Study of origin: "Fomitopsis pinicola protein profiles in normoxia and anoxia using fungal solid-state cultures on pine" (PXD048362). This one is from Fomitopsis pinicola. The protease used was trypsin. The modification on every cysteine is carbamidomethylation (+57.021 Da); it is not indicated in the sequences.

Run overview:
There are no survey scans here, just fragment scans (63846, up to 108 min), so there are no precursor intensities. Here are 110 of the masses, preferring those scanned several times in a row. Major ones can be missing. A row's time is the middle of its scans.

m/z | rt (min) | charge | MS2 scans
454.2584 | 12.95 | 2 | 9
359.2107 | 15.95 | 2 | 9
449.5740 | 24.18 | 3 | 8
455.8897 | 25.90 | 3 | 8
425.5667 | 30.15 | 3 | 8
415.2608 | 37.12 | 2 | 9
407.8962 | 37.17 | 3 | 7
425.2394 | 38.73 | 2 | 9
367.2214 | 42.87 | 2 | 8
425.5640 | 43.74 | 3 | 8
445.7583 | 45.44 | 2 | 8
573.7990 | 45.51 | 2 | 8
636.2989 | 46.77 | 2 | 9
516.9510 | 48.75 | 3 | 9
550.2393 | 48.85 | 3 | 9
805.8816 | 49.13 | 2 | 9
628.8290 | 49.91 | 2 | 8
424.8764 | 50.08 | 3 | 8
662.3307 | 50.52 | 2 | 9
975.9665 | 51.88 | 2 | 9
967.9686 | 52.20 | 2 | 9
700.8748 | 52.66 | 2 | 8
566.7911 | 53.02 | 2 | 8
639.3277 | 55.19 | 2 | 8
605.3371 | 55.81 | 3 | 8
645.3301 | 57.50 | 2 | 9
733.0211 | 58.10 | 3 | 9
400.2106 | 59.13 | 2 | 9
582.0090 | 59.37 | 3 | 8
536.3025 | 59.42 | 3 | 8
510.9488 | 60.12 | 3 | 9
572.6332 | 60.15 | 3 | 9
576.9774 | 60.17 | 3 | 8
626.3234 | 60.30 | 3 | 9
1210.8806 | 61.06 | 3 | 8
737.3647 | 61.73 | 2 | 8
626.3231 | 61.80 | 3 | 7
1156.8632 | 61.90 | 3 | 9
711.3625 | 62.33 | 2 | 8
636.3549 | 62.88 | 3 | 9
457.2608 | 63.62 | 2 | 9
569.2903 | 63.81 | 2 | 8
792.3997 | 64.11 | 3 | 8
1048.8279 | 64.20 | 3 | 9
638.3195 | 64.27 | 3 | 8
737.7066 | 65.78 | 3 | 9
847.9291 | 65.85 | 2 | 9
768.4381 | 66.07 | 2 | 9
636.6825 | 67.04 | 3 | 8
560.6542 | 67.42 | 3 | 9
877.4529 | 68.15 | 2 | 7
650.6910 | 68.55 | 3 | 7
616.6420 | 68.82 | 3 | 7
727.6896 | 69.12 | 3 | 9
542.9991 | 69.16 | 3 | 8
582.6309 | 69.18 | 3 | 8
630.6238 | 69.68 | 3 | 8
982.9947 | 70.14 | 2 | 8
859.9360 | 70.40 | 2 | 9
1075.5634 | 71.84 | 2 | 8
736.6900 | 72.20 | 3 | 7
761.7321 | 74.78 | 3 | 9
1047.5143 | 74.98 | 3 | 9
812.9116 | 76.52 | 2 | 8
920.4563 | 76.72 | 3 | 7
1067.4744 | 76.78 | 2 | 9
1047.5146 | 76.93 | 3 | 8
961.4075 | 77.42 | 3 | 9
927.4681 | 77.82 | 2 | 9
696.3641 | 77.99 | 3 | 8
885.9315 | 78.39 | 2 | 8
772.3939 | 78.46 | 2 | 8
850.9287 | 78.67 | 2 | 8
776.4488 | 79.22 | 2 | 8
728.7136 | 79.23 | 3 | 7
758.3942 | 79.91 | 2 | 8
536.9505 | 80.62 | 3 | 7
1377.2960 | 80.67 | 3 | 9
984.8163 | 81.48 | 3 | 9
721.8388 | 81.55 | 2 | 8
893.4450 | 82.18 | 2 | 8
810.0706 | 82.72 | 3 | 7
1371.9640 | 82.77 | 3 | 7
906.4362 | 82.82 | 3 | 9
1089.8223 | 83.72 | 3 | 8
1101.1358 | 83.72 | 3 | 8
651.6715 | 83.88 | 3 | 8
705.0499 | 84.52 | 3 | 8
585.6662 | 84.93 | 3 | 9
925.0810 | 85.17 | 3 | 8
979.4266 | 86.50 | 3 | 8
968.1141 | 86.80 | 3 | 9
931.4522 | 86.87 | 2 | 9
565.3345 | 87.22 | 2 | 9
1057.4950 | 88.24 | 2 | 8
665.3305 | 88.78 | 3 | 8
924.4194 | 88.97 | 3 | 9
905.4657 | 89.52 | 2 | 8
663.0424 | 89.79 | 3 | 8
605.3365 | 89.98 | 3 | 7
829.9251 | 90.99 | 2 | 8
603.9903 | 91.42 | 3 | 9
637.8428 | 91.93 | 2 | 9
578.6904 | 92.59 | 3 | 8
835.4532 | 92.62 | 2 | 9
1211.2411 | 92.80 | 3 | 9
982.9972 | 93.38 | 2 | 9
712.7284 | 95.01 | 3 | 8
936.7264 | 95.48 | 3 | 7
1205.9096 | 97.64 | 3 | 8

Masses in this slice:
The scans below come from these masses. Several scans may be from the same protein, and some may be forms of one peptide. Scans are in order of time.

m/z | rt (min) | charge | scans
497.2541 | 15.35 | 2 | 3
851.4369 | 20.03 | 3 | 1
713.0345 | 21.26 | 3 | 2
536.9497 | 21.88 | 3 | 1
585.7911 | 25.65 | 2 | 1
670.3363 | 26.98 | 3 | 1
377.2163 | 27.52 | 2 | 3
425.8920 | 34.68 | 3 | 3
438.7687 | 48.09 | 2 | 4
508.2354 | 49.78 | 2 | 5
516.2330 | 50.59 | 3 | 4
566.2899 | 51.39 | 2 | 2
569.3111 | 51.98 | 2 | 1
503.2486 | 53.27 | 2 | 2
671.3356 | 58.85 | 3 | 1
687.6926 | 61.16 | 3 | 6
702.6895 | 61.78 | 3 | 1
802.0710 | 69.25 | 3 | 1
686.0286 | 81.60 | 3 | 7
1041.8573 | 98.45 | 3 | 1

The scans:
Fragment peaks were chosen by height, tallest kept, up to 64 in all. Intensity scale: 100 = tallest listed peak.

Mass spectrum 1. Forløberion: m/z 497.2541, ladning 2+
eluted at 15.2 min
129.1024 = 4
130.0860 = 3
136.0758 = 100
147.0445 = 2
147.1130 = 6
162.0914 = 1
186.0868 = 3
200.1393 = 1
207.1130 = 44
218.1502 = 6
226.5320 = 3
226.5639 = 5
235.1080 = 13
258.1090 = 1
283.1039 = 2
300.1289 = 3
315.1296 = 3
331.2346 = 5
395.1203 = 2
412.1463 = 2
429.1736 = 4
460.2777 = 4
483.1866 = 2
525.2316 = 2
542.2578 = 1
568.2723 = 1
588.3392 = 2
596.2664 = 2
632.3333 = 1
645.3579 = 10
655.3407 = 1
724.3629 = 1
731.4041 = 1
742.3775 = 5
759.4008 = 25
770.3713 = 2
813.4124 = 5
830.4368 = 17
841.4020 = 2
Fragment assignments: y1 +K (147.11) | y2 +A (218.15) | y3 +L (331.23) | y4 +E (460.28) | y5 +Q (588.34) | y6 +G (645.36) | y7 +N (759.40) | y8 +A (830.44) | b2 +YA (235.11) | y1-H2O (129.10) | y1-NH3 (130.09) | y2-H2O (200.14) | y7-NH3 (742.38) | y8-NH3 (813.41) | a2 (207.11) | internal AN (186.09) | internal QE (258.11) | internal NGQ (300.13) | internal GQE (315.13) | internal NGQE (429.17) | immonium Y (136.08)
ID: YANGQELAK - 0.99
Source protein: fumarate reductase (NADH) (FOMPIDRAFT_1025451, S8FCR1, Fomitopsis schrenkii)

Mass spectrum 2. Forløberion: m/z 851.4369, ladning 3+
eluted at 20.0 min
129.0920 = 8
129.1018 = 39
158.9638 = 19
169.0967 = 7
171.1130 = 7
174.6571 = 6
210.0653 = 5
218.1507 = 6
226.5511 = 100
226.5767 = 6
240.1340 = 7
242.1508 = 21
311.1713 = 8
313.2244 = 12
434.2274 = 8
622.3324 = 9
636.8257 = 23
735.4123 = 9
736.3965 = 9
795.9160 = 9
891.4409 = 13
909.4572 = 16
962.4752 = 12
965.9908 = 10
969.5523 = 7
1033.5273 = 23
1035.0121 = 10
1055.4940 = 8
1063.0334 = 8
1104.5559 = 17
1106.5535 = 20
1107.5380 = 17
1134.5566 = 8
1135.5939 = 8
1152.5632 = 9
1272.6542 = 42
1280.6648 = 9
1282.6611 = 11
Fragment assignments: y2 +AK (218.15) | y4 +SE (434.23) | y8 (891.44) | y9 +A (962.48) | y10 +A (1033.53) | y11 +A (1104.56) | y13 +PA (1272.65) | y13(2+) (636.83) | y19(2+) (909.46) | y20(2+) +L (965.99) | y22(2+) +GH (1063.03) | y23(2+) +S (1106.55) | b2 +LG (171.11) | b3 +A (242.15) | b7 (622.33) | b8 +L (735.41) | b13 (1152.56) | b14 +K (1280.66) | b18(2+) (795.92) | y1-H2O (129.10) | b13-H2O (1134.56) | internal PA (169.10) | internal PAA (240.13) | internal PAAA (311.17)
ID: LGAVSGHLGGESSKPAAAAAEEKSEAK - 0.99
Source protein: fumarate reductase (NADH) (FOMPIDRAFT_1025451, S8FCR1, Fomitopsis schrenkii)

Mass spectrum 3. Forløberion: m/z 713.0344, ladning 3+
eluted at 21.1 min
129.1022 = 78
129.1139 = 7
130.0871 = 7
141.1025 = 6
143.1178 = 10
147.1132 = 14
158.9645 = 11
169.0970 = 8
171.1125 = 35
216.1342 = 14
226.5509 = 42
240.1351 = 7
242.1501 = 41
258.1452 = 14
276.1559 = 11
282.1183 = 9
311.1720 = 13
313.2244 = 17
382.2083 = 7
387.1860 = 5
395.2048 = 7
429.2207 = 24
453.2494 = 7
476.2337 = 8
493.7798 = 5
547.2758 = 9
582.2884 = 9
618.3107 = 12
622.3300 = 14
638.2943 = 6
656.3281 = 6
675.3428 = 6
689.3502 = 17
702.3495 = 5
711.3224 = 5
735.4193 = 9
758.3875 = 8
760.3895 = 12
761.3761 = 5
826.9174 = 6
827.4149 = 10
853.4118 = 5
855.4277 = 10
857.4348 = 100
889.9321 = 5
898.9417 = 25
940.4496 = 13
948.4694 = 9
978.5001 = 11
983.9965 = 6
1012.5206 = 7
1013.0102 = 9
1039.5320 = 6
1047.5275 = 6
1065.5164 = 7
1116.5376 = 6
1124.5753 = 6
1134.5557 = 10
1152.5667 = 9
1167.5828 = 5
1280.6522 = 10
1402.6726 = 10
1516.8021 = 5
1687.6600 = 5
Relative to scan 2, this peptide measures about 415.21 Da lighter. The peaks in common include scan 2's b2, b3, b7, b8, b13 and b14. Shifted by that mass: scan 2's y8 to 476.23 (y4 here), y9 to 547.28 (y5 here), y10 to 618.31 (y6 here), y11 to 689.35 (y7 here), y13 to 857.43 (y9 here).
Fragment assignments: y1 +K (147.11) | y2 +E (276.16) | y4 +AE (476.23) | y5 +A (547.28) | y6 +A (618.31) | y7 +A (689.35) | y8 +A (760.39) | y9 +P (857.43) | y9(2+) (429.22) | y15 (1402.67) | y16(2+) +L (758.39) | y17(2+) +H (826.92) | y18(2+) +G (855.43) | y19(2+) +S (898.94) | y20(2+) +V (948.47) | y21(2+) +A (984.00) | y22(2+) +G (1012.52) | y22(3+) (675.34) | b2 +LG (171.11) | b3 +A (242.15) | b7 (622.33) | b8 +L (735.42) | b11 +GGE (978.50) | b12 +S (1065.52) | b13 +S (1152.57) | b14 +K (1280.65) | y1-H2O (129.10) | y1-NH3 (130.09) | y2-H2O (258.15) | y3-H2O (387.19) | y19-H2O(2+) (889.93) | b12-H2O (1047.53) | b13-H2O (1134.56) | a2 (143.12) | a13 (1124.58) | internal PA-CO (141.10) | internal PA (169.10) | internal SK (216.13) | internal PAA (240.14) | internal SGH (282.12) | internal PAAA (311.17) | internal PAAAA (382.21) | internal SGHL (395.20) | internal PAAAAA (453.25) | y17(2+)+i (827.41)
ID: LGAVSGHLGGESSKPAAAAAEEK - 0.99
Source protein: fumarate reductase (NADH) (FOMPIDRAFT_1025451, S8FCR1, Fomitopsis schrenkii)

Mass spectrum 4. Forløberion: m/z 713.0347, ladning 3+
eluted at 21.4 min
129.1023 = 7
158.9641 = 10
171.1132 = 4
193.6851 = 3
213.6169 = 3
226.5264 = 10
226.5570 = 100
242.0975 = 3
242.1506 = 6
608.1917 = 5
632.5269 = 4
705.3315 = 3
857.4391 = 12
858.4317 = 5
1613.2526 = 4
The same precursor as scan 3 and at about the same time. Shared peaks include that scan's b2, b3 and y9.
Fragment assignments: y9 (857.44) | b2 +LG (171.11) | b3 +A (242.15) | y1-H2O (129.10) | b20-NH3(2+) (858.43)
ID: LGAVSGHLGGESSKPAAAAAEEK - 0.60
Source protein: fumarate reductase (NADH) (FOMPIDRAFT_1025451, S8FCR1, Fomitopsis schrenkii), if the peptide is right

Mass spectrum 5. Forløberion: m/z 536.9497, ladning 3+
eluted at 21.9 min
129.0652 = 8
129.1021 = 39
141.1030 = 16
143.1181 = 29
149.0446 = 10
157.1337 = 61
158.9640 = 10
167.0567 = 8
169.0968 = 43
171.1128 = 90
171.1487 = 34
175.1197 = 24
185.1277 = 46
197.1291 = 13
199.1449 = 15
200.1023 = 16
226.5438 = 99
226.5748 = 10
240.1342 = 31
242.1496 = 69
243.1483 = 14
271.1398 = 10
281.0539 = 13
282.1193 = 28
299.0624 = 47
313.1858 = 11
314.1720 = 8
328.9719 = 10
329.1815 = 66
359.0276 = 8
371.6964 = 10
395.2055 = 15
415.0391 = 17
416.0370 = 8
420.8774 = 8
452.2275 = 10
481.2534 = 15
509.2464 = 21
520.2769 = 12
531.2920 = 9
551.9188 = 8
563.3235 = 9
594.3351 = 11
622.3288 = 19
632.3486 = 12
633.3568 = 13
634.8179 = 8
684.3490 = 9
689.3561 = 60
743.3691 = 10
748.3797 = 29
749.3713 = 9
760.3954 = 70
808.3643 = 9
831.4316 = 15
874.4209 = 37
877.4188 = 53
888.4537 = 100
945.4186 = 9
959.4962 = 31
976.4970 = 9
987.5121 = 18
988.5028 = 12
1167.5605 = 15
Relative to scan 3, the neutral mass is about 528.25 Da lighter. Shared peaks include scan 3's b2, b3 and b7. Moved by the same mass, divided by the ion's charge: scan 3's y9 to 329.18 (y4 here), y15 to 874.42 (y10 here), y19(2+) to 634.82 (y14(2+) here), y20(2+) to 684.35 (y15(2+) here), y22(2+) to 748.38 (y17(2+) here).
Fragment assignments: y4 (329.18) | y10 (874.42) | y11 +L (987.51) | y14(2+) +SGH (634.82) | y15(2+) +V (684.35) | y17(2+) +GA (748.38) | b2 +LG (171.11) | b3 +A (242.15) | b7 (622.33) | b15(2+) (689.36) | a2 (143.12) | a7 (594.34) | internal PAA (240.13) | internal SGH (282.12) | internal SKP (313.19) | internal SGHL (395.21)
ID: LGAVSGHLGGESSKPAAA - 0.99
Source protein: fumarate reductase (NADH) (FOMPIDRAFT_1025451, S8FCR1, Fomitopsis schrenkii)

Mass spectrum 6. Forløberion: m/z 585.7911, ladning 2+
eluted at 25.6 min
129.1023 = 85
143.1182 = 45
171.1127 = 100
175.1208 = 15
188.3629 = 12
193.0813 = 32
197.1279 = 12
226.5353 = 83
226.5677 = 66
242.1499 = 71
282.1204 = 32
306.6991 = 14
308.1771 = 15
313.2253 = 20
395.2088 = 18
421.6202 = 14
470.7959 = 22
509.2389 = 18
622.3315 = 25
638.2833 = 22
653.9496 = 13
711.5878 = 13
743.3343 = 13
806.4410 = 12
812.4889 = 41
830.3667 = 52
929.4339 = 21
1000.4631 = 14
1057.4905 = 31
Compared with scan 5, the neutral mass is about 438.26 Da lighter. The peaks in common include that scan's b2, b3 and b7.
Fragment assignments: y2 +SS (193.08) | y8 (743.33) | y9 +S (830.37) | y10 +V (929.43) | y11 +A (1000.46) | y12 +G (1057.49) | b2 +LG (171.11) | b3 +A (242.15) | b7 (622.33) | a2 (143.12) | internal SGH (282.12)
ID: LGAVSGHLGGESS - 0.99
Source protein: fumarate reductase (NADH) (FOMPIDRAFT_1025451, S8FCR1, Fomitopsis schrenkii)

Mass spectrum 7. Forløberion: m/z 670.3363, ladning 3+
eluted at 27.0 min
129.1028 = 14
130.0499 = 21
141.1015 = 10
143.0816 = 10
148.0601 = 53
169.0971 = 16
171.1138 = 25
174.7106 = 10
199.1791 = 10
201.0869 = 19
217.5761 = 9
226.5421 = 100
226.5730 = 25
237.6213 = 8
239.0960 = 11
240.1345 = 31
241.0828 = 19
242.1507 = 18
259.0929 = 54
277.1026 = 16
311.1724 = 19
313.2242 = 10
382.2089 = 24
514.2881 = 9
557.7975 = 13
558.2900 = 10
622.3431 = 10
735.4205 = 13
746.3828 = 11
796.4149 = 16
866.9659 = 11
Compared with scan 3, the neutral mass is about 128.09 Da lighter. Shared peaks include scan 3's b2, b3, b7 and b8. Moved by the same mass: that scan's y2 to 148.06 (y1 here).
Fragment assignments: y1 +E (148.06) | y2 +E (277.10) | b2 +LG (171.11) | b3 +A (242.15) | b7 (622.34) | b8 +L (735.42) | b20(2+) (866.97) | y1-H2O (130.05) | y2-H2O (259.09) | internal PAA (240.13) | internal PAAA (311.17) | internal PAAAA (382.21)
ID: LGAVSGHLGGESSKPAAAAAEE - 0.90
Source protein: fumarate reductase (NADH) (FOMPIDRAFT_1025451, S8FCR1, Fomitopsis schrenkii)

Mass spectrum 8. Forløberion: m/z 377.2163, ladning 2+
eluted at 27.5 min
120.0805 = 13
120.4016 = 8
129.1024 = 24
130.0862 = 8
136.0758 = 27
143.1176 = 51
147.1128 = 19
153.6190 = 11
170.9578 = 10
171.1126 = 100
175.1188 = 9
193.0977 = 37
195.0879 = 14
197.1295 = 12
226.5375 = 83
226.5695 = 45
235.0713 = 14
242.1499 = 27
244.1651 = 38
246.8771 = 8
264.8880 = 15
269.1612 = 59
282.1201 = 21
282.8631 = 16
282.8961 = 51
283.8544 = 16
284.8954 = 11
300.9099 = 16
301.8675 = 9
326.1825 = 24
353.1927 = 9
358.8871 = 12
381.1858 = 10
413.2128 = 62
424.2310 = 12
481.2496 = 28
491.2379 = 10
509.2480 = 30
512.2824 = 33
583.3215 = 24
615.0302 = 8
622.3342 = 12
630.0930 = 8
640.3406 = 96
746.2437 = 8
Against scan 6, the neutral mass is about 417.15 Da lighter. The peaks in common include scan 6's b2, b3 and b7. Shifted by that mass: scan 6's y8 to 326.18 (y3 here), y9 to 413.21 (y4 here), y10 to 512.28 (y5 here), y11 to 583.32 (y6 here), y12 to 640.34 (y7 here).
Fragment assignments: y2 +HL (269.16) | y3 +G (326.18) | y4 +S (413.21) | y5 +V (512.28) | y6 +A (583.32) | y7 +G (640.34) | b2 +LG (171.11) | b3 +A (242.15) | b7 (622.33) | a2 (143.12) | internal GH (195.09) | internal SGH (282.12) | internal VSGH (381.19)
ID: LGAVSGHL - 0.99
Source protein: fumarate reductase (NADH) (FOMPIDRAFT_1025451, S8FCR1, Fomitopsis schrenkii)

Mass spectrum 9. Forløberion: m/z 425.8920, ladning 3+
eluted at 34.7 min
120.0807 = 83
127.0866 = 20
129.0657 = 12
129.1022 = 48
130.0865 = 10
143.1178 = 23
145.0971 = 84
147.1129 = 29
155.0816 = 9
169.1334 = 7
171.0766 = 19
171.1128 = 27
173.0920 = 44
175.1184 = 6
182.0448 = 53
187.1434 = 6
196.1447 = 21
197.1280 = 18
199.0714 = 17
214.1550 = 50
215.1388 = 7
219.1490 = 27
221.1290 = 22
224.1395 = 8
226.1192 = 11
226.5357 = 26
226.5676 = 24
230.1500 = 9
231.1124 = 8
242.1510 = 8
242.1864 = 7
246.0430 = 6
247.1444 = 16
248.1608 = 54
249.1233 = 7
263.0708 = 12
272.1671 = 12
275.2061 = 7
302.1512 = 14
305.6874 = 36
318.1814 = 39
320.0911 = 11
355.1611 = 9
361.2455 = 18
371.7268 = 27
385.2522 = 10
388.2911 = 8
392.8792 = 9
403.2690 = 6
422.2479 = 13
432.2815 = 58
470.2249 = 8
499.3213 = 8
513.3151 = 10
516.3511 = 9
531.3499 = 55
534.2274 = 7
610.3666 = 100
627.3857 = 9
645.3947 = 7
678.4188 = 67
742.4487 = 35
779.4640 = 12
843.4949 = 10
Fragment assignments: y1 +K (147.11) | y2 +K (275.21) | y3 +L (388.29) | y4 +Q (516.35) | y5 +E (645.39) | y6 +P (742.45) | y6(2+) (371.73) | y7 +T (843.49) | y7(2+) (422.25) | b2 +DM(+15.99) (263.07) | b3 +G (320.09) | b5 +LT (534.23) | y1-H2O (129.10) | y1-NH3 (130.09) | y4-NH3 (499.32) | y5-H2O (627.39) | b2-CH4SO (199.07) | b5-CH4SO (470.22)
ID: DM(+15.99)GLTPEQLKK - 0.90
Source protein: fumarate reductase (NADH) (FOMPIDRAFT_1025451, S8FCR1, Fomitopsis schrenkii)
Probable co-eluting peptide: ATFVAITK/2 at m/z 425.76, with b2 (173.09) | y2 (248.16) | y3 (361.25) | y4 (432.28) | y5 (531.35) | y6 (678.42) | y7 (779.46)

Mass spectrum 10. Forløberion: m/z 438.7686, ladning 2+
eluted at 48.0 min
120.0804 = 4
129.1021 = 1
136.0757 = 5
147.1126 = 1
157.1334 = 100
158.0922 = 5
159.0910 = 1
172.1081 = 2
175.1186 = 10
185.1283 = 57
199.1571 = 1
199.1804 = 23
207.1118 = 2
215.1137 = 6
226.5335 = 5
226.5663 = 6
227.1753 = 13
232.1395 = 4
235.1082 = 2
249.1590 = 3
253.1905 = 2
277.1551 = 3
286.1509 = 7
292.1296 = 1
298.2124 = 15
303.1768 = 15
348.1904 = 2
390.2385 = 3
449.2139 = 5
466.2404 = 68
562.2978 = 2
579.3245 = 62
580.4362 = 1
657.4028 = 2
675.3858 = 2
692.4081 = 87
Fragment assignments: y1 +R (175.12) | y2 +G (232.14) | y3 +A (303.18) | y4 +Y (466.24) | y5 +L (579.32) | y6 +L (692.41) | b2 +AI (185.13) | b3 +L (298.21) | y1-NH3 (158.09) | y2-NH3 (215.11) | y3-NH3 (286.15) | y4-NH3 (449.21) | y5-NH3 (562.30) | y6-NH3 (675.39) | a2 (157.13) | internal IL-CO (199.18) | internal YA-CO (207.11) | internal IL (227.18) | internal YA (235.11) | internal LY-CO (249.16) | internal LY (277.16) | internal YAG (292.13) | internal LYA (348.19) | internal LLY (390.24) | immonium Y (136.08)
ID: AILLYAGR - 0.99
Source protein: fumarate reductase (NADH) (FOMPIDRAFT_1025451, S8FCR1, Fomitopsis schrenkii)

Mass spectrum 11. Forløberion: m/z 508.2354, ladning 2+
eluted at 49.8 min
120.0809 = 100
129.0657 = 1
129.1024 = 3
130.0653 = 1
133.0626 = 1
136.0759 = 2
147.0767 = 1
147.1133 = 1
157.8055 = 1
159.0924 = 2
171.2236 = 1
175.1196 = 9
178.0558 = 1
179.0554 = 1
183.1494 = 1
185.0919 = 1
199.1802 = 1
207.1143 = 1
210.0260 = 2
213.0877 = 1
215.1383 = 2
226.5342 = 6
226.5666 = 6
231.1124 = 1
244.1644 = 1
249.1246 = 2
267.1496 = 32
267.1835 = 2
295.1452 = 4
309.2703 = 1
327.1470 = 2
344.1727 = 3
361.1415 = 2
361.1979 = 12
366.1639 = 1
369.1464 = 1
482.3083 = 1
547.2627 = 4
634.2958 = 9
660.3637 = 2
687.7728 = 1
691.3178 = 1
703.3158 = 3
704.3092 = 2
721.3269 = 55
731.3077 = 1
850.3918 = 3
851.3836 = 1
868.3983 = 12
Fragment assignments: y1 +R (175.12) | y2 +W (361.20) | y4 +GE (547.26) | y5 +S (634.30) | y6 +S (721.33) | y7 +F (868.40) | b2 +FF (295.15) | y2-NH3 (344.17) | y6-H2O (703.32) | y6-NH3 (704.31) | y7-H2O (850.39) | a2 (267.15) | immonium F (120.08) | immonium W (159.09)
ID: FFSSGEWR - 0.99
Source protein: fumarate reductase (NADH) (FOMPIDRAFT_1025451, S8FCR1, Fomitopsis schrenkii)

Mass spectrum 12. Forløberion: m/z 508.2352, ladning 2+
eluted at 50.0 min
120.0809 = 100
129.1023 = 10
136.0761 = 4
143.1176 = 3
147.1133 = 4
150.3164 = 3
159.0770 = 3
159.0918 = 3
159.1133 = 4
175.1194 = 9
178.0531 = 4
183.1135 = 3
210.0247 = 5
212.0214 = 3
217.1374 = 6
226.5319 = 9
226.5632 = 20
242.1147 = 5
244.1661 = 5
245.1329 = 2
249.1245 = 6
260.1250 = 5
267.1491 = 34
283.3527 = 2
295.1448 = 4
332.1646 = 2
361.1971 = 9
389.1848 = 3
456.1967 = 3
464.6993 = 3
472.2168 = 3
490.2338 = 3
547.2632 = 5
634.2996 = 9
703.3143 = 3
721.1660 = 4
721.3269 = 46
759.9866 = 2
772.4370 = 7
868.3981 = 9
The same precursor as scan 11 and at about the same time. Recurring here: scan 11's b2, y1, y2, y4, y5, y6 and y7.
Fragment assignments: y1 +R (175.12) | y2 +W (361.20) | y4 +GE (547.26) | y5 +S (634.30) | y6 +S (721.33) | y7 +F (868.40) | b2 +FF (295.14) | y6-H2O (703.31) | a2 (267.15) | immonium F (120.08) | immonium W (159.09)
ID: FFSSGEWR - 0.99
Source protein: fumarate reductase (NADH) (FOMPIDRAFT_1025451, S8FCR1, Fomitopsis schrenkii)

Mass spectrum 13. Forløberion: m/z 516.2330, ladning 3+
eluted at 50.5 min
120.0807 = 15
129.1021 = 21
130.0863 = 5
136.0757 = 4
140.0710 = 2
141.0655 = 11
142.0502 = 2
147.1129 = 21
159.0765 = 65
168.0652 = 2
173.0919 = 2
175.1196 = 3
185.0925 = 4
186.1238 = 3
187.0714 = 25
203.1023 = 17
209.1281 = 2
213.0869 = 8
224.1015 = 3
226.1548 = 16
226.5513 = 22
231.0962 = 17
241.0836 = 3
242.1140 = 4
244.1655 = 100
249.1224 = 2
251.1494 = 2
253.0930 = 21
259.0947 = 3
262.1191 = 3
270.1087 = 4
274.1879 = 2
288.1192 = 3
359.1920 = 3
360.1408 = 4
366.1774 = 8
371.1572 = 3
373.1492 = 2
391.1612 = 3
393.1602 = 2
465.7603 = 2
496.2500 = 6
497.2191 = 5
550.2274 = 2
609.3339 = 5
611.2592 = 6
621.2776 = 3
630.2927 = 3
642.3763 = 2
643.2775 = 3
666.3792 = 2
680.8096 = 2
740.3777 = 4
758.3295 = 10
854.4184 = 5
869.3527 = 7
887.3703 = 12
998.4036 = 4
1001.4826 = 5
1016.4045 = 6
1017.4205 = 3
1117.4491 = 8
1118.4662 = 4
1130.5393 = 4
Fragment assignments: y1 +K (147.11) | y2 +P (244.17) | y3 +D (359.19) | y4 +H (496.25) | y5 +L (609.33) | y6 +M (740.38) | y7 +N (854.42) | y8 +F (1001.48) | y9 +E (1130.54) | y10(2+) +E (630.29) | y11(2+) +T (680.81) | b2 +DA (187.07) | b3 +T (288.12) | y1-H2O (129.10) | y1-NH3 (130.09) | y2-H2O (226.15) | y10-H2O(2+) (621.28) | b3-H2O (270.11) | a2 (159.08) | internal AT (173.09) | internal DP-CO (185.09) | internal TE-CO (203.10) | internal DP (213.09) | internal TE (231.10) | internal EE-H2O (241.08) | internal LH (251.15) | internal HD (253.09) | internal EE (259.09) | internal FN (262.12) | internal TEE (360.14) | internal LHD (366.18) | internal EFN-H2O (373.15) | internal EFN (391.16) | internal FNM (393.16) | internal MLHD (497.22) | immonium F (120.08)
ID: DATEEFNMLHDPK - 0.99
Source protein: fumarate reductase (NADH) (FOMPIDRAFT_1025451, S8FCR1, Fomitopsis schrenkii)

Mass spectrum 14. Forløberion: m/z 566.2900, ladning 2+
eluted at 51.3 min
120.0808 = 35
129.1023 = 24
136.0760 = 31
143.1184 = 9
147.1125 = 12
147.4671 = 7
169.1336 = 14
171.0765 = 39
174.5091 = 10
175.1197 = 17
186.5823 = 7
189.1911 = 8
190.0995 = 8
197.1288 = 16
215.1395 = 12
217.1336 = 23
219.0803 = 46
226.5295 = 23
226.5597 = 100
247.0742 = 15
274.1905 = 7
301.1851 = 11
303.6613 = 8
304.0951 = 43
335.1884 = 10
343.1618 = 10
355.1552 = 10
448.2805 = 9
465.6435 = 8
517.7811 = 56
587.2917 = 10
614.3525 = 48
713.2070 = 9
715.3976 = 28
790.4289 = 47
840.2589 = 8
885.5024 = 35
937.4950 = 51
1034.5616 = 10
Fragment assignments: y1 +K (147.11) | y5 (614.35) | y6 +T (715.40) | y8 +GL (885.50) | b2 +DM (247.07) | b3 +G (304.10) | y1-H2O (129.10) | a2 (219.08)
ID: DMGLTPEQLK - 0.99
Source protein: fumarate reductase (NADH) (FOMPIDRAFT_1025451, S8FCR1, Fomitopsis schrenkii)

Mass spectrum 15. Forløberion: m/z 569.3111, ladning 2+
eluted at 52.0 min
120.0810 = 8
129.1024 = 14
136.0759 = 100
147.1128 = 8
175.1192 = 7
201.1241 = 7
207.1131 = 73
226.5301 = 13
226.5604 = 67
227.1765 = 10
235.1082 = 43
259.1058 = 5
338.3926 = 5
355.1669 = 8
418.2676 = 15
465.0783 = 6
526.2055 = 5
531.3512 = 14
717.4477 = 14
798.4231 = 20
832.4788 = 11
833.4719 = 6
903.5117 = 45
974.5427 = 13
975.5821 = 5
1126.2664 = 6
Fragment assignments: y1 +K (147.11) | y4 +GTL (418.27) | y5 +I (531.35) | y7 +SV (717.45) | y8 +D (832.48) | y9 +A (903.51) | y10 +A (974.54) | b2 +YA (235.11) | y1-H2O (129.10) | a2 (207.11) | immonium Y (136.08)
ID: YAADSVIGTLK - 0.99
Source protein: fumarate reductase (NADH) (FOMPIDRAFT_1025451, S8FCR1, Fomitopsis schrenkii)

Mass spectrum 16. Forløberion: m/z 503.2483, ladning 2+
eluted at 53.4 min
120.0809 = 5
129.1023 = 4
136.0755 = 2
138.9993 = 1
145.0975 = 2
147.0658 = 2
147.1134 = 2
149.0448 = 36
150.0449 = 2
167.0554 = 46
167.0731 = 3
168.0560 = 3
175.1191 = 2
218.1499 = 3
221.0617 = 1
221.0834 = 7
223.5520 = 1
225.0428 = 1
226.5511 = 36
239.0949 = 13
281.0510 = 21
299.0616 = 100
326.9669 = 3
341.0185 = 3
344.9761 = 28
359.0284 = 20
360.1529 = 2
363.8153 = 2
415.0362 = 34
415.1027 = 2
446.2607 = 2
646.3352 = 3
Fragment assignments: y1 +K (147.11) | y2 +A (218.15) | y4 +EV (446.26) | y6 +AE (646.34) | b3 +(-17.03)-QFT (360.15) | y1-H2O (129.10) | immonium F (120.08)
ID: (-17.03)-QFTAEEVAK - 0.90
Source protein: fumarate reductase (NADH) (FOMPIDRAFT_1025451, S8FCR1, Fomitopsis schrenkii)

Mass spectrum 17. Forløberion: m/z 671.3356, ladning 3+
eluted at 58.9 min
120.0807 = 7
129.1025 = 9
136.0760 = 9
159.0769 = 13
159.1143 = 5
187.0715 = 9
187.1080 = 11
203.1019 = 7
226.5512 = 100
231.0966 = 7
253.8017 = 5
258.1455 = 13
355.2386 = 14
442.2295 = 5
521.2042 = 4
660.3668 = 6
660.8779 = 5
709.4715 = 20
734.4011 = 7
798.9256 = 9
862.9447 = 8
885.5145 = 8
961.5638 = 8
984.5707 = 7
Compared with scan 13, the neutral mass is about 465.31 Da heavier. Shared peaks include scan 13's b2. Shifted by that mass, divided by the ion's charge: that scan's y2 to 709.47 (y6 here), y4 to 961.56 (y8 here), y10(2+) to 862.94 (y14(2+) here).
Fragment assignments: y6 (709.47) | y6(2+) (355.24) | y8 +HD (961.56) | y11(2+) +NML (660.37) | y14(2+) +EEF (862.94) | b2 +DA (187.07) | a2 (159.08) | immonium F (120.08)
ID: DATEEFNMLHDPKVIPR - 0.90
Source protein: fumarate reductase (NADH) (FOMPIDRAFT_1025451, S8FCR1, Fomitopsis schrenkii)

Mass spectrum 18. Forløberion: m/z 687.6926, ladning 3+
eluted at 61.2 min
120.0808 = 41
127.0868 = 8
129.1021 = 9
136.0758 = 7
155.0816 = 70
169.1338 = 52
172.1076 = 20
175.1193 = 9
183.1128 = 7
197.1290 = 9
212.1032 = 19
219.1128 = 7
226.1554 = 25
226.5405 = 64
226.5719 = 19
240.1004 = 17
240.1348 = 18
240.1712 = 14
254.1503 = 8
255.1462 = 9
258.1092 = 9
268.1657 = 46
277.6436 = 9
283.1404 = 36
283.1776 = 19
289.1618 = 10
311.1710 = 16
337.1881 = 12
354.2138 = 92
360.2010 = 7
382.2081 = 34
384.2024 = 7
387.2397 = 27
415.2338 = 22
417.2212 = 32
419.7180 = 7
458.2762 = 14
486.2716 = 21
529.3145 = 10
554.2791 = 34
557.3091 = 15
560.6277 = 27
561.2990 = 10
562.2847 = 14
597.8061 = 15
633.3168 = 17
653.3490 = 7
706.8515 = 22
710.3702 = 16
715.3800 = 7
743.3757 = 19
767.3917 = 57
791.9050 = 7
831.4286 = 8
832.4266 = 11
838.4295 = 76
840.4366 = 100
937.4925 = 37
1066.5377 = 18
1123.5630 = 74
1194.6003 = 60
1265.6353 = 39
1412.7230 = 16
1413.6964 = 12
Fragment assignments: y1 +R (175.12) | y2 +N (289.16) | y3 +A (360.20) | y4 +G (417.22) | y5 +H (554.28) | y5(2+) (277.64) | y6 +V (653.35) | y7 +G (710.37) | y8 +G (767.39) | y8(2+) (384.20) | y9 +A (838.43) | y9(2+) (419.72) | y10 +V (937.49) | y11 +E (1066.54) | y12 +G (1123.56) | y12(2+) (562.28) | y13 +A (1194.60) | y13(2+) (597.81) | y14 +A (1265.64) | y14(2+) (633.32) | y15(2+) +F (706.85) | y17(2+) +GL (791.91) | y18(2+) +P (840.44) | b4 (283.14) | b5 +V (382.21) | y18-H2O(2+) (831.43) | a4 (255.15) | a5 (354.21) | internal GP-CO (127.09) | internal GP (155.08) | internal PV-CO (169.13) | internal PV (197.13) | internal GGP (212.10) | internal FA (219.11) | internal AGE-H2O (240.10) | internal GPV (254.15) | internal AGE (258.11) | internal PGL (268.17) | internal GGPV (311.17) | internal PGLF (415.23) | internal PGLFA (486.27) | internal PGLFAA (557.31) | immonium F (120.08)
ID: AGGPVPGLFAAGEVAGGVHGANR - 0.99
Source protein: fumarate reductase (NADH) (FOMPIDRAFT_1025451, S8FCR1, Fomitopsis schrenkii)

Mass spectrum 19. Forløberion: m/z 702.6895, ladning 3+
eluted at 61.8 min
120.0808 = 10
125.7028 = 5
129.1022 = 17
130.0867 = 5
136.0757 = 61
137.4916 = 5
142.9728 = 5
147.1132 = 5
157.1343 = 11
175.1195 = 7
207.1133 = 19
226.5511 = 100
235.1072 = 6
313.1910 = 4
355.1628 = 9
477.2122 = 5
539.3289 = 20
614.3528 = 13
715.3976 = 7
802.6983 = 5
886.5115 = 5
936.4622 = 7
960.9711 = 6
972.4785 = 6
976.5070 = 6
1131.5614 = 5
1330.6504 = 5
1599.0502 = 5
Against scan 14, this peptide measures about 974.48 Da heavier. Recurring here: that scan's y1, y5 and y6.
Fragment assignments: y1 +K (147.11) | y5 (614.35) | y6 +T (715.40) | y10 (1131.56) | y17(2+) (936.46) | b2 +YA (235.11) | y1-H2O (129.10) | y1-NH3 (130.09) | a2 (207.11) | internal PEQ (355.16) | immonium Y (136.08)
ID: YANGQELAKDMGLTPEQLK - 0.90
Source protein: fumarate reductase (NADH) (FOMPIDRAFT_1025451, S8FCR1, Fomitopsis schrenkii)

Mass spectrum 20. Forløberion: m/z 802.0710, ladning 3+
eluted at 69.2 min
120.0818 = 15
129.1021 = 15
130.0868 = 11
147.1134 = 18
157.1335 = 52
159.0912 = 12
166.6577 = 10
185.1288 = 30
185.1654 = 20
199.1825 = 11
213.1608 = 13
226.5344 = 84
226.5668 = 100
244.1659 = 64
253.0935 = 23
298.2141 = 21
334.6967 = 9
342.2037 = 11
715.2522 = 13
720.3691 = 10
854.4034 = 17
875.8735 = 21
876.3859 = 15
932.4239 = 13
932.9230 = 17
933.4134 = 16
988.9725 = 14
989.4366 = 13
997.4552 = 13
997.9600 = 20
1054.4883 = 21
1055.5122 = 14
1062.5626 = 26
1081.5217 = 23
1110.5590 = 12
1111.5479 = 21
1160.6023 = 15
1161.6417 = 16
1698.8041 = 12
Relative to scan 13, the neutral mass is about 857.51 Da heavier. Shared peaks include scan 13's y1, y2 and y7.
Fragment assignments: y1 +K (147.11) | y2 +P (244.17) | y7 (854.40) | y17(2+) (997.46) | y19(2+) +LL (1110.56) | b2 +AI (185.13) | b3 +L (298.21) | y1-H2O (129.10) | y1-NH3 (130.09) | a2 (157.13) | immonium F (120.08) | y17(2+)+i (997.96)
ID: AILLYAGRDATEEFNMLHDPK - 0.90
Source protein: fumarate reductase (NADH) (FOMPIDRAFT_1025451, S8FCR1, Fomitopsis schrenkii)

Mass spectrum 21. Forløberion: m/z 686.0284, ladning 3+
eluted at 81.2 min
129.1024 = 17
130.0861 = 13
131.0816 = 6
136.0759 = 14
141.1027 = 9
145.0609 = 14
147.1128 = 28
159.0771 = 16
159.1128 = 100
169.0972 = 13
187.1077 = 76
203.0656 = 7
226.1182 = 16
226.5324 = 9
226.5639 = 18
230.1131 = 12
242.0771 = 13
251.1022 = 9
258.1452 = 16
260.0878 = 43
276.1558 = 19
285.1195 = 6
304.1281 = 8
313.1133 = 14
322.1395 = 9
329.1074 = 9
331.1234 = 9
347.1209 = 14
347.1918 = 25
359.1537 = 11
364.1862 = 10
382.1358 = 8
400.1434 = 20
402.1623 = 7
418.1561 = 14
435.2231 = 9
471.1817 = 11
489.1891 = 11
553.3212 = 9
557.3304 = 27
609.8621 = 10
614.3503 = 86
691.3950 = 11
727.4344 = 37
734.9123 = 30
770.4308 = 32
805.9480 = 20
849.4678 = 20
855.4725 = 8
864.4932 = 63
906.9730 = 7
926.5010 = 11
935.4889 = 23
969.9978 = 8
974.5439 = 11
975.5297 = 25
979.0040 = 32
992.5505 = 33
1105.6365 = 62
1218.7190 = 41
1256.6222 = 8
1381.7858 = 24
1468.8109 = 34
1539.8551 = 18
Fragment assignments: y1 +K (147.11) | y2 +E (276.16) | y3 +A (347.19) | y5 +PL (557.33) | y6 +G (614.35) | y7 +I (727.43) | y8 +H (864.49) | y9 +Q (992.55) | y10 +L (1105.64) | y10(2+) (553.32) | y11 +L (1218.72) | y11(2+) (609.86) | y12 +Y (1381.79) | y12(2+) (691.40) | y13 +S (1468.81) | y13(2+) (734.91) | y14 +A (1539.86) | y14(2+) (770.43) | y15(2+) +A (805.95) | y16(2+) +S (849.47) | y17(2+) +D (906.97) | y18(2+) +G (935.49) | y19(2+) +S (979.00) | b2 +VS (187.11) | b4 +GD (359.15) | y1-H2O (129.10) | y1-NH3 (130.09) | y2-H2O (258.15) | y9-H2O (974.54) | y9-NH3 (975.53) | y19-H2O(2+) (970.00) | b2-H2O (169.10) | b3-H2O (226.12) | a2 (159.11) | internal SA-CO (131.08) | internal SG (145.06) | internal SA (159.08) | internal DS (203.07) | internal SAA (230.11) | internal SGD-H2O (242.08) | internal SY (251.10) | internal SGD (260.09) | internal ASY-H2O (304.13) | internal ASY (322.14) | internal GDSA (331.12) | internal SGDS (347.12) | internal SYL (364.19) | internal ASYL (435.22) | immonium Y (136.08)
ID: VSGDSAASYLLQHIGPLAEK - 0.99
Source protein: fumarate reductase (NADH) (FOMPIDRAFT_1025451, S8FCR1, Fomitopsis schrenkii)

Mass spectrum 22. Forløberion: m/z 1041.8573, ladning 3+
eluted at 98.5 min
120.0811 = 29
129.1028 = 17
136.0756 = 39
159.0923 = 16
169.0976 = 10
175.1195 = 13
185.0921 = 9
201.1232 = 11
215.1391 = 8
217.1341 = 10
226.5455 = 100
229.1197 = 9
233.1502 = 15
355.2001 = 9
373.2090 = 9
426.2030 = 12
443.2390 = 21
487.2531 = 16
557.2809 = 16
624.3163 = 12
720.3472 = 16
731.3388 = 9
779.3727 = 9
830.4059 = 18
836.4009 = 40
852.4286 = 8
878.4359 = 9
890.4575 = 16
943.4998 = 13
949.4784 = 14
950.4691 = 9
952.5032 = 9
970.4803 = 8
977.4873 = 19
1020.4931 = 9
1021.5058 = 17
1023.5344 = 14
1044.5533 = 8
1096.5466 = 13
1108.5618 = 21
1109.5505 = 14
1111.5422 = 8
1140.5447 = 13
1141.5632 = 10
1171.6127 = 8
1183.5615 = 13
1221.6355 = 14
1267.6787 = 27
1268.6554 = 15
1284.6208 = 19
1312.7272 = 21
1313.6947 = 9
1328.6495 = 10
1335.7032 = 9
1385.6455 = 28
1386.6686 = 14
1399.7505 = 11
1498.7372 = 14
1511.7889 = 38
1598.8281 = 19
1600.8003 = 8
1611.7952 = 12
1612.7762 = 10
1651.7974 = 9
Fragment assignments: y5 (487.25) | y6 +H (624.32) | y8 +PD (836.40) | y9 +L (949.48) | y10 +F (1096.55) | y11 +S (1183.56) | y12 +T (1284.62) | y14 +DV (1498.74) | y15 +L (1611.80) | b6 (731.34) | b7 +V (830.41) | b8 +I (943.50) | b10 +ID (1171.61) | y1-H2O (129.10) | immonium F (120.08) | immonium W (159.09)
ID: SKDDVWVIIDNQVLDVTSFLPDHPGGEK - 0.90
Source protein: fumarate reductase (NADH) (FOMPIDRAFT_1025451, S8FCR1, Fomitopsis schrenkii)

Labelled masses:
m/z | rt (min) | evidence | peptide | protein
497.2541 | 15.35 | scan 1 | YANGQELAK | fumarate reductase (NADH) (S8FCR1)
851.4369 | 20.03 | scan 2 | LGAVSGHLGGESSKPAAAAAEEKSEAK | fumarate reductase (NADH) (S8FCR1)
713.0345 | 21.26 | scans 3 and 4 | LGAVSGHLGGESSKPAAAAAEEK | fumarate reductase (NADH) (S8FCR1)
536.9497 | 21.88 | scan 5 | LGAVSGHLGGESSKPAAA | fumarate reductase (NADH) (S8FCR1)
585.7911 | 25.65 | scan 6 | LGAVSGHLGGESS | fumarate reductase (NADH) (S8FCR1)
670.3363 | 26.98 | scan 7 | LGAVSGHLGGESSKPAAAAAEE | fumarate reductase (NADH) (S8FCR1)
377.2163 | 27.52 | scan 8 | LGAVSGHL | fumarate reductase (NADH) (S8FCR1)
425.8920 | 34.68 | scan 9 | DM(+15.99)GLTPEQLKK | fumarate reductase (NADH) (S8FCR1)
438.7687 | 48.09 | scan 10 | AILLYAGR | fumarate reductase (NADH) (S8FCR1)
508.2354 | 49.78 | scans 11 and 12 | FFSSGEWR | fumarate reductase (NADH) (S8FCR1)
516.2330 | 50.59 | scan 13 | DATEEFNMLHDPK | fumarate reductase (NADH) (S8FCR1)
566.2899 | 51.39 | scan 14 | DMGLTPEQLK | fumarate reductase (NADH) (S8FCR1)
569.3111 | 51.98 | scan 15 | YAADSVIGTLK | fumarate reductase (NADH) (S8FCR1)
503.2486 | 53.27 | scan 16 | (-17.03)-QFTAEEVAK | fumarate reductase (NADH) (S8FCR1)
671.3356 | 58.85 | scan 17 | DATEEFNMLHDPKVIPR | fumarate reductase (NADH) (S8FCR1)
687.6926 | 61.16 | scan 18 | AGGPVPGLFAAGEVAGGVHGANR | fumarate reductase (NADH) (S8FCR1)
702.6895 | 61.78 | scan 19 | YANGQELAKDMGLTPEQLK | fumarate reductase (NADH) (S8FCR1)
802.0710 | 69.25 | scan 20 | AILLYAGRDATEEFNMLHDPK | fumarate reductase (NADH) (S8FCR1)
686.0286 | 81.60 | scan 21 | VSGDSAASYLLQHIGPLAEK | fumarate reductase (NADH) (S8FCR1)
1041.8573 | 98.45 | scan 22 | SKDDVWVIIDNQVLDVTSFLPDHPGGEK | fumarate reductase (NADH) (S8FCR1)

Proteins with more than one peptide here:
- Scans 1, 2, 3, 5, 6, 7, 8, 9, 10, 11, 12, 13, 14, 15, 16, 17, 18, 19, 20, 21 and 22: 20 peptides of fumarate reductase (NADH) (FOMPIDRAFT_1025451, S8FCR1, Fomitopsis schrenkii). These scans cover residues 333-352, 372-379, 412-434, 449-468, 473-499, 506-514 and 517-580 of its 581 residues. Scan 4 may belong here too.